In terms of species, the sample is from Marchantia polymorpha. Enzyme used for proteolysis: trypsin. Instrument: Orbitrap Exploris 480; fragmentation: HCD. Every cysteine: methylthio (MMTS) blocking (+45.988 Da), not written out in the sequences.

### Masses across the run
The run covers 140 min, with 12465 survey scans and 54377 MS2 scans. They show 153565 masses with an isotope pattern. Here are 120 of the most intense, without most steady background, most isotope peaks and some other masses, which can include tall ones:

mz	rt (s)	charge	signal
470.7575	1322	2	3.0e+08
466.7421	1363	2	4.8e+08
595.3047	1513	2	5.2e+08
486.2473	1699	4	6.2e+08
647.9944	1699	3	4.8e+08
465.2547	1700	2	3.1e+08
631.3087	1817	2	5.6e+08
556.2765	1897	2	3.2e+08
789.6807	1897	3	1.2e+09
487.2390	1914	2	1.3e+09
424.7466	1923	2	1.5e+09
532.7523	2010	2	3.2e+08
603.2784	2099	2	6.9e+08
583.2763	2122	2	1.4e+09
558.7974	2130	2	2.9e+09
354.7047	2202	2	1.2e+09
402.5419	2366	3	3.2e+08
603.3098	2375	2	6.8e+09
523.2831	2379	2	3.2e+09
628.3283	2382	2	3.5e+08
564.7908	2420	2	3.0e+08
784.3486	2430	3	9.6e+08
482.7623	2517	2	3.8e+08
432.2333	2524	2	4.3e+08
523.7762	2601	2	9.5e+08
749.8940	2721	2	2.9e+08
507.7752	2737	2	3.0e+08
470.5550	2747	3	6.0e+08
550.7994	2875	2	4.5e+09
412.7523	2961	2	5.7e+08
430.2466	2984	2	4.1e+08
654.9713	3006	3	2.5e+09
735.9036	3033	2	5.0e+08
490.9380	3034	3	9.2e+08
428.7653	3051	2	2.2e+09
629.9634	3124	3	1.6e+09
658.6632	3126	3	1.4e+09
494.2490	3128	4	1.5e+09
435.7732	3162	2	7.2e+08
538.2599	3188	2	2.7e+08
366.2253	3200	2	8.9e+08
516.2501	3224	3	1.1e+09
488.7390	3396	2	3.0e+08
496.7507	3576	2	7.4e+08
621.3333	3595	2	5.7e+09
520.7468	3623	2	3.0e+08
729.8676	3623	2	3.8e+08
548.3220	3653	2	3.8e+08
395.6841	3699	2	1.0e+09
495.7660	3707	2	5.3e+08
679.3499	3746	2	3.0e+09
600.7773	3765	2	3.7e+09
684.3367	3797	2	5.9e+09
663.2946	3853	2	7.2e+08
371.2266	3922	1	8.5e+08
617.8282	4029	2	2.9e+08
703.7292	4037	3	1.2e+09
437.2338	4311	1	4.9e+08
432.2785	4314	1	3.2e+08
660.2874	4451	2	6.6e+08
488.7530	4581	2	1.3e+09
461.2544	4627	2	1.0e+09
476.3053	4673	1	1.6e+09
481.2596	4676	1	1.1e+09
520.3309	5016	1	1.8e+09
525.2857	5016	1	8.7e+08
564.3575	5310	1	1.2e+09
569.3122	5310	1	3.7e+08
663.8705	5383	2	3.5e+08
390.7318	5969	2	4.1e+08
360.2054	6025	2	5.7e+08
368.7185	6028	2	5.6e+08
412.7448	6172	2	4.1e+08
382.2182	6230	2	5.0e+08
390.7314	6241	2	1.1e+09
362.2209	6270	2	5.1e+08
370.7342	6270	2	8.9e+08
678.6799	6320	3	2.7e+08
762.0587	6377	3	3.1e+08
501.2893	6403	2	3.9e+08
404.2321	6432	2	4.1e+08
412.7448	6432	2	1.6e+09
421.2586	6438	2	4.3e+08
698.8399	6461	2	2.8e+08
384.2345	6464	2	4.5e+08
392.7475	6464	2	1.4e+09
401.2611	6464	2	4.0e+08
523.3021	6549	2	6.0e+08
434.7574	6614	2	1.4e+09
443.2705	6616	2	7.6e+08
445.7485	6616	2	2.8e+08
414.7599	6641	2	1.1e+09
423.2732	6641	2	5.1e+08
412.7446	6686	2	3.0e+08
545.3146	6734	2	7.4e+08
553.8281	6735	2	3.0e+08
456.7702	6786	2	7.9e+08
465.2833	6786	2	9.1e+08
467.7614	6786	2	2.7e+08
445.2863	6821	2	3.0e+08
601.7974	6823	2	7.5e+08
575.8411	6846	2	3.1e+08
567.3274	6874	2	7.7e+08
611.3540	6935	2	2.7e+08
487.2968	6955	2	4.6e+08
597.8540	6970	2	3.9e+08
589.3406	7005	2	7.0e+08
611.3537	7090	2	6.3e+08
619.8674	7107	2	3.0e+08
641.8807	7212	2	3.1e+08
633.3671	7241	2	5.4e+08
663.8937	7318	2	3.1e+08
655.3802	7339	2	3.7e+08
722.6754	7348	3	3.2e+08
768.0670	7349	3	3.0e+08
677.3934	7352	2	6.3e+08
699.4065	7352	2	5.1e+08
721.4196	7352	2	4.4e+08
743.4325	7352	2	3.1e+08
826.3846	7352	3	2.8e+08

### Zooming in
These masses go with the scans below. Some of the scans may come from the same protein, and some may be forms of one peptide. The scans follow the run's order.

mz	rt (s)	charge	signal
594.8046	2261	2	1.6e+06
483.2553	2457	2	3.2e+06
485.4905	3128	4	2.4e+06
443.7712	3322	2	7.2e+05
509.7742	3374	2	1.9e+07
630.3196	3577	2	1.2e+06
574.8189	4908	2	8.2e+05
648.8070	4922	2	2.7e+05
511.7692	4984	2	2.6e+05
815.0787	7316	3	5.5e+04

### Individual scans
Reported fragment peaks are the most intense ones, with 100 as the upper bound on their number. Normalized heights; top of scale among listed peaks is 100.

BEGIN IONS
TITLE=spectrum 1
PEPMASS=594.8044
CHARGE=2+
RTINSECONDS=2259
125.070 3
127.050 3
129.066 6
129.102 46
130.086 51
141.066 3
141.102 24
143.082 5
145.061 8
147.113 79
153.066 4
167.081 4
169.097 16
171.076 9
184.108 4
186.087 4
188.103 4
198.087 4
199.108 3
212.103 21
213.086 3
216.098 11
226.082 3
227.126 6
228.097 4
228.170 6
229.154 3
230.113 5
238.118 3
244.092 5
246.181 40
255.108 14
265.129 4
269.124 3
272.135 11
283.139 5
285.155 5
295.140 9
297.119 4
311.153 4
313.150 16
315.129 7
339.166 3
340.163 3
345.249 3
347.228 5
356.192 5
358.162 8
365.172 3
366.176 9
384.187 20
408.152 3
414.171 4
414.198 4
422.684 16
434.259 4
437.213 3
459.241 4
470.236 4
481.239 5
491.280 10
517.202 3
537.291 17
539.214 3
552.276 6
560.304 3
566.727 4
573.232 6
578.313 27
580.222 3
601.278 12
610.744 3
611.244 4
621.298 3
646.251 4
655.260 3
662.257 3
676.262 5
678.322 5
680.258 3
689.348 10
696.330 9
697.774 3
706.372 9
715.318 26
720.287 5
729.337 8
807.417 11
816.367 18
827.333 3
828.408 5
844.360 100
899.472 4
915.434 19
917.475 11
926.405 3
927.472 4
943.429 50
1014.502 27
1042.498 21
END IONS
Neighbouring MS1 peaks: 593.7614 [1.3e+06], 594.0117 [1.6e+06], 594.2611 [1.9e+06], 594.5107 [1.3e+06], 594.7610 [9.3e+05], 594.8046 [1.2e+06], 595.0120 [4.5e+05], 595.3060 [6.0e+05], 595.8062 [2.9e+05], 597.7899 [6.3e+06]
Call: DRPTMNEVVK
Probability correct: 99%
Protein: non-specific serine/threonine protein kinase (AXG93_1626s1030, A0A176WAC8)
Ions assigned:
mz,ion
129.102,y1-H2O+
130.086,y1-NH3+
147.113,y1+
199.108,internal PT
216.098,internal NE-CO
226.082,internal NE-H2O
228.170,y2-H2O+
229.154,y2-NH3+
244.092,internal NE
246.181,y2+
255.108,b2-NH3+
272.135,b2+
345.249,y3+
358.162,b6++
414.171,b7-NH3++
422.684,b7++
459.241,y8++
470.236,b4+
537.291,y9++
573.232,internal PTMNE
601.278,b5+
715.318,b6+
816.367,a7+
827.333,b7-NH3+
844.360,b7+
899.472,y8-H2O+
915.434,a8+
917.475,y8+
926.405,b8-NH3+
943.429,b8+
1014.502,a9+
1042.498,b9+

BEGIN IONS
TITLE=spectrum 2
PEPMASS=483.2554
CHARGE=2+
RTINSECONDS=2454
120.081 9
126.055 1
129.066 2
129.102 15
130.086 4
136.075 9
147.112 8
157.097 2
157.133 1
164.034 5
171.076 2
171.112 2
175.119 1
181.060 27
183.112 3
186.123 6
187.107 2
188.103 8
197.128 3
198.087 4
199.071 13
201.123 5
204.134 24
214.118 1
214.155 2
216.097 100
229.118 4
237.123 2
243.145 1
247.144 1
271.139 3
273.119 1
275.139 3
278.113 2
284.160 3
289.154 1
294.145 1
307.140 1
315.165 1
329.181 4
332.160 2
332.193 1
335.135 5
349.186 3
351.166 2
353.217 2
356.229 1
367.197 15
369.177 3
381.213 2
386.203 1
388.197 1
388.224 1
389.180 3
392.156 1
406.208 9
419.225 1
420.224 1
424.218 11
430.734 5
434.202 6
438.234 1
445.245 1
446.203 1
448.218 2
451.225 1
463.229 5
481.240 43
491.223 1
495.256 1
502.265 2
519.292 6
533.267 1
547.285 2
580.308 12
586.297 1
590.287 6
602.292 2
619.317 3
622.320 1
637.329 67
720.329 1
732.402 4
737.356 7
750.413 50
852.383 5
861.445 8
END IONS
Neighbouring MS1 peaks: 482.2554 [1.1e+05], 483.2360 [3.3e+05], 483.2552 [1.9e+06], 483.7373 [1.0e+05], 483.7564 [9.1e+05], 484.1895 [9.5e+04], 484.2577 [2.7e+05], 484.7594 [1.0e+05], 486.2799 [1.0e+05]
Call: SQIGVGGYGK
Probability correct: 99%
Protein: non-specific serine/threonine protein kinase (AXG93_1626s1030, A0A176WAC8)
Ions assigned:
mz,ion
129.102,y1-H2O+
130.086,y1-NH3+
136.075,imm. Y
147.112,y1+
157.097,internal GV
171.112,internal IG
186.123,y2-H2O+
187.107,y2-NH3+
188.103,a2+
198.087,b2-H2O+
199.071,b2-NH3+
204.134,y2+
214.118,internal GVG
216.097,b2+
271.139,internal GVGG
278.113,internal GGY
329.181,b3+
335.135,internal GGYG
349.186,y3-H2O+
367.197,y3+
369.177,b4-NH3+
386.203,b4+
406.208,y4-H2O+
424.218,y4+
481.240,y5+
580.308,y6+
637.329,y7+
750.413,y8+
861.445,y9-NH3+

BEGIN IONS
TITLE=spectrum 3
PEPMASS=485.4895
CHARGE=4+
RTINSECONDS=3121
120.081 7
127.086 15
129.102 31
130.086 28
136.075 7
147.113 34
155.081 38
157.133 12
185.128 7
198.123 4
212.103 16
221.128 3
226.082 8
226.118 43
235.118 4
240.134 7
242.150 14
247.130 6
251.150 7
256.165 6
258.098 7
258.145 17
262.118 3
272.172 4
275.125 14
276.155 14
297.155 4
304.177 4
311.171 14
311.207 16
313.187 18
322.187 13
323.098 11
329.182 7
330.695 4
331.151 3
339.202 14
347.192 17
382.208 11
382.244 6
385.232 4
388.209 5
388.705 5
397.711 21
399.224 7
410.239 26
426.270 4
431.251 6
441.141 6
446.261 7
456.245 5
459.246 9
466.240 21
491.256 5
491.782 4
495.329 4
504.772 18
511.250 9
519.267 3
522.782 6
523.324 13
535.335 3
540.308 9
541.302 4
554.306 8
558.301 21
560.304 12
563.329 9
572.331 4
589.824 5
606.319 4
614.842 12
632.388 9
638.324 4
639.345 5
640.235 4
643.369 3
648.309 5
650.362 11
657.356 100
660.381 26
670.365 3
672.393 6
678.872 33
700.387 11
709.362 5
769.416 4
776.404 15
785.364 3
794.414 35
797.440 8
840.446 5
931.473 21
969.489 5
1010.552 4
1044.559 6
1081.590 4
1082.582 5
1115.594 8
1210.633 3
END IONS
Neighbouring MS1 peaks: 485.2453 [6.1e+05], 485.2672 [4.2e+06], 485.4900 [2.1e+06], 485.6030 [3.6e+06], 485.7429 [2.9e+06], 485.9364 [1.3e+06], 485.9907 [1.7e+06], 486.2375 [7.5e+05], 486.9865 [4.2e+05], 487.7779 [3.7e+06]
Call: not identified

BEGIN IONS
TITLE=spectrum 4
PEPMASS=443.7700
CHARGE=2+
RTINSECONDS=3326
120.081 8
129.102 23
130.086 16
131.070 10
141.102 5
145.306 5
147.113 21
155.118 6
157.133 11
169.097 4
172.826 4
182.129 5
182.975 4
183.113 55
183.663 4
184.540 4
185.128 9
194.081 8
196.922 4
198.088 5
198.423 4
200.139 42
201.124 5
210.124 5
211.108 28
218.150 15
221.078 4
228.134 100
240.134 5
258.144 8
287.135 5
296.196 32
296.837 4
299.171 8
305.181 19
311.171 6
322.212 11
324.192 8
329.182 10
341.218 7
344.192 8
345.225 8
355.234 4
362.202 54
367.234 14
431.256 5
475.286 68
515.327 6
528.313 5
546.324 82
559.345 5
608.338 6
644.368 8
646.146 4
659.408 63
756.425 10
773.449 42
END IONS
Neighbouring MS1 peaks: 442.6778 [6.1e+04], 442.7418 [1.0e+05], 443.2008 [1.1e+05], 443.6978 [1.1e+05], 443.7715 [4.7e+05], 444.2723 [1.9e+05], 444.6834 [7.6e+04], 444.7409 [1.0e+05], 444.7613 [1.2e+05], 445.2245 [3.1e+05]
Call: LNIALGSAK
Probability correct: 99%
Protein: non-specific serine/threonine protein kinase (AXG93_1626s1030, A0A176WAC8)
Ions assigned:
mz,ion
129.102,y1-H2O+
130.086,y1-NH3+
147.113,y1+
157.133,internal IA-CO
185.128,internal IA
200.139,a2+
201.124,y2-NH3+
210.124,b2-H2O+
211.108,b2-NH3+
218.150,y2+
228.134,b2+
240.134,internal LGS-H2O
258.144,internal LGS
299.171,internal NIA
305.181,y3+
324.192,b3-NH3+
329.182,internal ALGS
341.218,b3+
344.192,y4-H2O+
355.234,internal IALG
362.202,y4+
475.286,y5+
528.313,y6-H2O+
546.324,y6+
659.408,y7+
756.425,y8-NH3+
773.449,y8+

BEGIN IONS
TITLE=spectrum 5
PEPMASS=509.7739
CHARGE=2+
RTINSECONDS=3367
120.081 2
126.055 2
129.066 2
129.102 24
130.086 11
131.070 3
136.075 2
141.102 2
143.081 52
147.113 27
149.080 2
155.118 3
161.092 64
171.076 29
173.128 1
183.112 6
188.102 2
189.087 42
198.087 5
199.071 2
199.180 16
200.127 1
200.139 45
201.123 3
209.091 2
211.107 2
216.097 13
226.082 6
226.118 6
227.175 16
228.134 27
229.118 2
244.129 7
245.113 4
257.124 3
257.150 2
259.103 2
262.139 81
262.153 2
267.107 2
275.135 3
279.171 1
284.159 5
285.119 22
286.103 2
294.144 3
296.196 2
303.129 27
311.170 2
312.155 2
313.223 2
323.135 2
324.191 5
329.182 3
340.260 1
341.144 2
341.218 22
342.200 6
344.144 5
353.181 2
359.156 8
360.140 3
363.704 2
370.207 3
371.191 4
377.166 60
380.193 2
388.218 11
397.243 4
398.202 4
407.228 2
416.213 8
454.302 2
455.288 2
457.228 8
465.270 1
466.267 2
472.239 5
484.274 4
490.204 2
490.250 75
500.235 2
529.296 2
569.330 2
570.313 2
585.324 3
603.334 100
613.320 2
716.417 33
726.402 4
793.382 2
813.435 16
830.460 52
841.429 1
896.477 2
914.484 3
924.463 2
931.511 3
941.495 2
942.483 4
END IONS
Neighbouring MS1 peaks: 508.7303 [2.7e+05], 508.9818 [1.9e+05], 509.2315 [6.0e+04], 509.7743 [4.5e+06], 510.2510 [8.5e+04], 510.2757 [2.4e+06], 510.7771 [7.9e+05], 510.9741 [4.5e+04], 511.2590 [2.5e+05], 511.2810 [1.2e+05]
Call: STNILLDDK
Probability correct: 99%
Protein: non-specific serine/threonine protein kinase (AXG93_1626s1030, A0A176WAC8)
Ions assigned:
mz,ion
129.102,y1-H2O+
130.086,y1-NH3+
147.113,y1+
161.092,a2+
171.076,b2-H2O+
188.102,internal TN-CO
189.087,b2+
198.087,internal TN-H2O
199.180,internal IL-CO
200.139,internal NI-CO
201.123,internal LD-CO
216.097,internal TN
227.175,internal IL
228.134,internal NI
229.118,internal LD
244.129,y2-H2O+
245.113,y2-NH3+
262.139,y2+
275.135,a3+
285.119,b3-H2O+
286.103,b3-NH3+
303.129,b3+
311.170,internal TNI-H2O
329.182,internal TNI
340.260,internal ILL
341.218,internal NIL
342.200,internal LLD
344.144,internal LDD
359.156,y3-H2O+
360.140,y3-NH3+
377.166,y3+
388.218,a4+
398.202,b4-H2O+
416.213,b4+
454.302,internal NILL
455.288,internal ILLD
457.228,internal LLDD
472.239,y4-H2O+
490.250,y4+
529.296,b5+
585.324,y5-H2O+
603.334,y5+
716.417,y6+
813.435,y7-NH3+
830.460,y7+
914.484,y8-NH3+
931.511,y8+

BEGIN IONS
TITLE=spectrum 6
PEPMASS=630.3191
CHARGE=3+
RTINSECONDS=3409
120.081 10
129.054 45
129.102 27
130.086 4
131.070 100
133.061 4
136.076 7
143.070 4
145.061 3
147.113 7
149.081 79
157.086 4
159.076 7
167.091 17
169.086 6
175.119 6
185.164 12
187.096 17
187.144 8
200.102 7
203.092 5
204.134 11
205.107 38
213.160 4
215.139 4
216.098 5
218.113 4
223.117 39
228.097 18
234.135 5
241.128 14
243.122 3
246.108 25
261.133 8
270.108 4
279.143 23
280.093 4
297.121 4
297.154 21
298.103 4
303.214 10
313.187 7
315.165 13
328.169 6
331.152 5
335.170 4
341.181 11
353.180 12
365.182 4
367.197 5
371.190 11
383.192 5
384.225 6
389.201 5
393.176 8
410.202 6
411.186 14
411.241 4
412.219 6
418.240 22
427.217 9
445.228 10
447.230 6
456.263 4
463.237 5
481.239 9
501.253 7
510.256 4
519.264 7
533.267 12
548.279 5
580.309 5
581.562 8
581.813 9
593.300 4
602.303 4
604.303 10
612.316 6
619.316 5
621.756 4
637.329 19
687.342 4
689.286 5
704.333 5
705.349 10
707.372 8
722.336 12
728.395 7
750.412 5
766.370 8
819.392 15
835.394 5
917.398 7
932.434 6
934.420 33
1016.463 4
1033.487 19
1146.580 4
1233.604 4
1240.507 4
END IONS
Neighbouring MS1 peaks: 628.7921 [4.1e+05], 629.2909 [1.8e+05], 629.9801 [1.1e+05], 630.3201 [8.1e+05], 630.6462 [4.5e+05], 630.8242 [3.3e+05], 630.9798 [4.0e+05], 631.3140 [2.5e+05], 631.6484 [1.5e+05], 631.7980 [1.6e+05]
Call: KATNNFSASSQIGVGGYGK isolated at M+3
Probability correct: 60%
Other candidates: KATNN[Deamidated]FSASSQIGVGGYGK isolated at M+2 15%; KATN[Deamidated]NFSASSQIGVGGYGK isolated at M+2 10%
Protein: non-specific serine/threonine protein kinase (AXG93_1626s1030, A0A176WAC8)
Ions assigned under the best match:
mz,ion
120.081,imm. F
129.102,y1-H2O+
130.086,y1-NH3+
136.076,imm. Y
147.113,y1+
204.134,y2+
367.197,y3+
481.239,y5+
580.309,y6+
637.329,y7+
750.412,y8+
835.394,y17-NH3++

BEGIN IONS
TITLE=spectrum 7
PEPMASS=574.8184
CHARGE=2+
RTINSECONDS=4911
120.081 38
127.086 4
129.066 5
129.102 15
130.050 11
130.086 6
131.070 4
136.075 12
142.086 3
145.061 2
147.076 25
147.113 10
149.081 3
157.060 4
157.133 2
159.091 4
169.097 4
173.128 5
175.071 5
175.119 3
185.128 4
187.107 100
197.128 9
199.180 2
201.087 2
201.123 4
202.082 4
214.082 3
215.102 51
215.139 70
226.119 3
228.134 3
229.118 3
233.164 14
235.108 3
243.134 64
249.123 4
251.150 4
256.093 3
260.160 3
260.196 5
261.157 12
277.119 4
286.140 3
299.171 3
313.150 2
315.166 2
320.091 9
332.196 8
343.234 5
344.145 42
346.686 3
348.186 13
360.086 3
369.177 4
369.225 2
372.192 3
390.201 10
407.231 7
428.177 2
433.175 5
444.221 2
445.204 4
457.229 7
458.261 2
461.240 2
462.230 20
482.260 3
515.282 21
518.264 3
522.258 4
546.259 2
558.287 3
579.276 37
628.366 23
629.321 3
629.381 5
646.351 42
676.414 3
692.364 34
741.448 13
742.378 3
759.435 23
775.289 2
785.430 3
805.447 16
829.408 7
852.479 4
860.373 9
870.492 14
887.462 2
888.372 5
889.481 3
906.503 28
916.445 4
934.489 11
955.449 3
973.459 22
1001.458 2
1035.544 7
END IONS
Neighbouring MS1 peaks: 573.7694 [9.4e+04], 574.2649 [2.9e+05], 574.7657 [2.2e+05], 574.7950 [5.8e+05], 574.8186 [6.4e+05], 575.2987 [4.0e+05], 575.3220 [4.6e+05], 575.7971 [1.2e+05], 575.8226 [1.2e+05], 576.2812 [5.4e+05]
Call: LEFLALNSNK
Probability correct: 99%
Protein: non-specific serine/threonine protein kinase (AXG93_1626s1030, A0A176WAC8)
Ions assigned:
mz,ion
120.081,imm. F
129.102,y1-H2O+
130.086,y1-NH3+
147.113,y1+
215.139,a2+
243.134,b2+
261.157,y2+
299.171,internal ALN
315.166,y6-NH3++
332.196,internal FLA
348.186,y3+
372.192,b3-H2O+
390.201,b3+
444.221,y4-H2O+
445.204,y4-NH3+
461.240,internal EFLA
462.230,y4+
558.287,y5-NH3+
629.321,y6-NH3+
646.351,y6+
759.435,y7+
889.481,y8-NH3+
906.503,y8+
1035.544,y9+
Apparently also in the isolation window: DVEILGDM[Oxidation]LK, 2+, precursor 574.80. Ions: b2+ 215.102, y2+ 260.196, b3+ 344.145, y3+ 407.231, b4+ 457.229, y4+ 522.258, y5+ 579.276, y6+ 692.364, y7+ 805.447, y8+ 934.489

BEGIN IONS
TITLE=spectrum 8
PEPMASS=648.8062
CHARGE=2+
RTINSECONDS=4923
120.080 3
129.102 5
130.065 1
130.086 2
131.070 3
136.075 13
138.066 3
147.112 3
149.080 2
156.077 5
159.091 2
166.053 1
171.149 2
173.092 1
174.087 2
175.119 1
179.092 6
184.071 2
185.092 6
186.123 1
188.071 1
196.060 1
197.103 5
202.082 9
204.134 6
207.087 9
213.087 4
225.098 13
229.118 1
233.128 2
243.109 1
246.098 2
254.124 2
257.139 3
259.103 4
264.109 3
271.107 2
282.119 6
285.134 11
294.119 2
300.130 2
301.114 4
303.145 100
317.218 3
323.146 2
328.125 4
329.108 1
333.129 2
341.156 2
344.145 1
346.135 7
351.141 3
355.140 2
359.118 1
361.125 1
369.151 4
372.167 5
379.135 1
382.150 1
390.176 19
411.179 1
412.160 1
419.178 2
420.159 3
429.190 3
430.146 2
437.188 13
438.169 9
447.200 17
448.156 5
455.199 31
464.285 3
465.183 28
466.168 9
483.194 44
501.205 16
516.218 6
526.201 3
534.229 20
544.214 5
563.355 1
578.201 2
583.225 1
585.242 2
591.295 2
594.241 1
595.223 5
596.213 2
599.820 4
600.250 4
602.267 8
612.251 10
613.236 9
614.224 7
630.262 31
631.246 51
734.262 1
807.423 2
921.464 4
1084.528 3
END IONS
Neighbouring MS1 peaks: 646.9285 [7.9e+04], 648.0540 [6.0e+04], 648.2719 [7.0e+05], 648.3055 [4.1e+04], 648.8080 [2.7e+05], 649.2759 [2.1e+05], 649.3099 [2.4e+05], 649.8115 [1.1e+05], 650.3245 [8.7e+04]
Call: DPYNDEVFLGK
Probability correct: 90%
Protein: non-specific serine/threonine protein kinase (AXG93_1626s1030, A0A176WAC8)
Ions assigned:
mz,ion
120.080,imm. F
129.102,y1-H2O+
130.086,y1-NH3+
136.075,imm. Y
147.112,y1+
185.092,a2+
186.123,y2-H2O+
204.134,y2+
213.087,b2+
317.218,y3+
464.285,y4+
563.355,y5+
591.295,y10++
734.262,b6+
807.423,y7+
921.464,y8+
1084.528,y9+

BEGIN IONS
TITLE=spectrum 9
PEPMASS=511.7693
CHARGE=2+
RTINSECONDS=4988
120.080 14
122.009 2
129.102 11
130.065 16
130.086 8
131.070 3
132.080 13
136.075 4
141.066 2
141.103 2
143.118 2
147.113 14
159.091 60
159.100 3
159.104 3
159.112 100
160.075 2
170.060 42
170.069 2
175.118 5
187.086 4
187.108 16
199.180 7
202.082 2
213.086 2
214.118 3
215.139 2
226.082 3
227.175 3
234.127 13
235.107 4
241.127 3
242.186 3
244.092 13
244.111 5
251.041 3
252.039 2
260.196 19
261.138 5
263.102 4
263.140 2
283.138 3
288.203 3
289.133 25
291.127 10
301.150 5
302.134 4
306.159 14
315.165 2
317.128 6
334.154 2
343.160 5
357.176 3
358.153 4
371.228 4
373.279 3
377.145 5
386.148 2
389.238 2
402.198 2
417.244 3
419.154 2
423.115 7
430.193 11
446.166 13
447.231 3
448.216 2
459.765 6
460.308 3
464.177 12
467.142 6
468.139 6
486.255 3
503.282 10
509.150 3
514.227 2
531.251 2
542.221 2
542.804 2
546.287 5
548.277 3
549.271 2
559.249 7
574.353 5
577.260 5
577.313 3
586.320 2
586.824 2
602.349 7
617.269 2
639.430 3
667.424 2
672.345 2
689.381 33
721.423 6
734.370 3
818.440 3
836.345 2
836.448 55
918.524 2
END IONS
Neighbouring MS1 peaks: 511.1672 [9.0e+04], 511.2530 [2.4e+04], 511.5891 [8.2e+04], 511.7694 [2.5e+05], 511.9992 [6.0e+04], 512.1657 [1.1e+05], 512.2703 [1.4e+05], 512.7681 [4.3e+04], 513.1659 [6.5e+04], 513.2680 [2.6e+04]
Call: WFSVNELK
Probability correct: 99%
Protein: non-specific serine/threonine protein kinase (AXG93_1626s1030, A0A176WAC8)
Ions assigned:
mz,ion
120.080,imm. F
129.102,y1-H2O+
130.086,y1-NH3+
147.113,y1+
159.091,imm. W
242.186,y2-H2O+
260.196,y2+
283.138,internal SVN-H2O
301.150,internal SVN
306.159,a2+
334.154,b2+
343.160,internal VNE
357.176,internal NEL
371.228,y3-H2O+
389.238,y3+
430.193,internal SVNE
448.216,internal FSVN
486.255,y4-NH3+
503.282,y4+
602.349,y5+
617.269,b5-NH3+
689.381,y6+
818.440,y7-H2O+
836.448,y7+
Apparently also in the isolation window: SVDFNSILK, 2+, precursor 511.78. Ions: b2+ 187.108, b3+ 302.134, y3+ 373.279, y4+ 460.308, y5+ 574.353, y6+ 721.423

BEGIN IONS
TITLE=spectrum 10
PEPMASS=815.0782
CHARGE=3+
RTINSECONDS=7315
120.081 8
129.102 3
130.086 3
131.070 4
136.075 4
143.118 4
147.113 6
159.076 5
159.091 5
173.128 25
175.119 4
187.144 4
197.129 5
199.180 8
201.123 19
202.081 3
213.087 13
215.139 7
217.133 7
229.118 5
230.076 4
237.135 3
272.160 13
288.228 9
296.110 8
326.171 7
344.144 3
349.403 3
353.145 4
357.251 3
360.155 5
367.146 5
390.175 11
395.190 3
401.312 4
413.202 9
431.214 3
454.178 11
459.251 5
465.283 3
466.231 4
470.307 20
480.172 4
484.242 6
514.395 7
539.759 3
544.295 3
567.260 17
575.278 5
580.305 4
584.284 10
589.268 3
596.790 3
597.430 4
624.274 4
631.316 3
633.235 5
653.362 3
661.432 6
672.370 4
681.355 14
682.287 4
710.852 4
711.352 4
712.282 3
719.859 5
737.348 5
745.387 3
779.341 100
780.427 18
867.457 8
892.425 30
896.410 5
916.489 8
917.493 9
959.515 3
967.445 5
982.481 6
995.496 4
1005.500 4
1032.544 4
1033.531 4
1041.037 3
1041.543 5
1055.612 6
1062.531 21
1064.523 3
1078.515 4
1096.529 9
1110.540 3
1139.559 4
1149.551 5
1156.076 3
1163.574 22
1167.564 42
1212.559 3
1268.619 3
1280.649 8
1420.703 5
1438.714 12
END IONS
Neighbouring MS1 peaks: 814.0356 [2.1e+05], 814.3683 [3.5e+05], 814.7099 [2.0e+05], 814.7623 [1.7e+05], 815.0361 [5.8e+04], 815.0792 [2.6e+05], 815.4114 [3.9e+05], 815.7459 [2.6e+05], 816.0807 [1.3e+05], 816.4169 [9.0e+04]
Call: SLTEIHVSN[Deamidated]NALTGIIPDLSACK
Probability correct: 90%
Other candidates: SLTEIHVSNN[Deamidated]ALTGIIPDLSACK 5%
Protein: non-specific serine/threonine protein kinase (AXG93_1626s1030, A0A176WAC8)
Ions assigned under the best match:
mz,ion
129.102,y1-H2O+
130.086,y1-NH3+
147.113,y1+
159.076,internal TG
173.128,a2+
187.144,internal LT-CO
197.129,internal LT-H2O
201.123,b2+
202.081,internal N[Deamidated]N-CO
213.087,internal PD
215.139,internal LT
229.118,internal DL
230.076,internal N[Deamidated]N
237.135,internal HV
272.160,internal LTG
296.110,y2+
326.171,internal IPD
367.146,y3+
390.175,y7++
413.202,b4-H2O+
431.214,b4+
454.178,y4+
484.242,internal PDLSA
539.759,b10-H2O++
544.295,b5+
567.260,y5+
575.278,b11-H2O++
584.284,b11++
633.235,internal PDLSAC
653.362,a6+
681.355,b6+
682.287,y6+
710.852,b14-H2O++
711.352,b14-NH3++
719.859,b14++
779.341,y7+
780.427,b7+
867.457,b8+
892.425,y8+
982.481,b9+
1005.500,y9+
1062.531,y10+
1078.515,b10-H2O+
1096.529,b10+
1139.559,a11+
1149.551,b11-H2O+
1163.574,y11+
1167.564,b11+
1280.649,b12+
1420.703,b14-H2O+
1438.714,b14+

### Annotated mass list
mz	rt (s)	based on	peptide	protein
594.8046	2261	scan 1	DRPTMNEVVK	non-specific serine/threonine protein kinase (A0A176WAC8)
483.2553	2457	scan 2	SQIGVGGYGK	non-specific serine/threonine protein kinase (A0A176WAC8)
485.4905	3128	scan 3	no label	-
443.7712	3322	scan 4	LNIALGSAK	non-specific serine/threonine protein kinase (A0A176WAC8)
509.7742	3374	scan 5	STNILLDDK	non-specific serine/threonine protein kinase (A0A176WAC8)
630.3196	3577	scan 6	KATNNFSASSQIGVGGYGK isolated at M+3 (uncertain)	non-specific serine/threonine protein kinase (A0A176WAC8)
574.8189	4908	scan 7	LEFLALNSNK	non-specific serine/threonine protein kinase (A0A176WAC8)
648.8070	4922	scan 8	DPYNDEVFLGK	non-specific serine/threonine protein kinase (A0A176WAC8)
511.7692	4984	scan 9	WFSVNELK	non-specific serine/threonine protein kinase (A0A176WAC8)
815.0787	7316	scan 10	SLTEIHVSN[Deamidated]NALTGIIPDLSACK (site uncertain)	non-specific serine/threonine protein kinase (A0A176WAC8)

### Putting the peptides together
- Scans 1, 2, 4, 5, 6, 7, 8, 9 and 10: 9 peptides of non-specific serine/threonine protein kinase (AXG93_1626s1030, A0A176WAC8). These scans cover residues 165-174, 291-313, 668-694, 780-788, 808-816, 939-948 and 974-984 of its 1003 residues.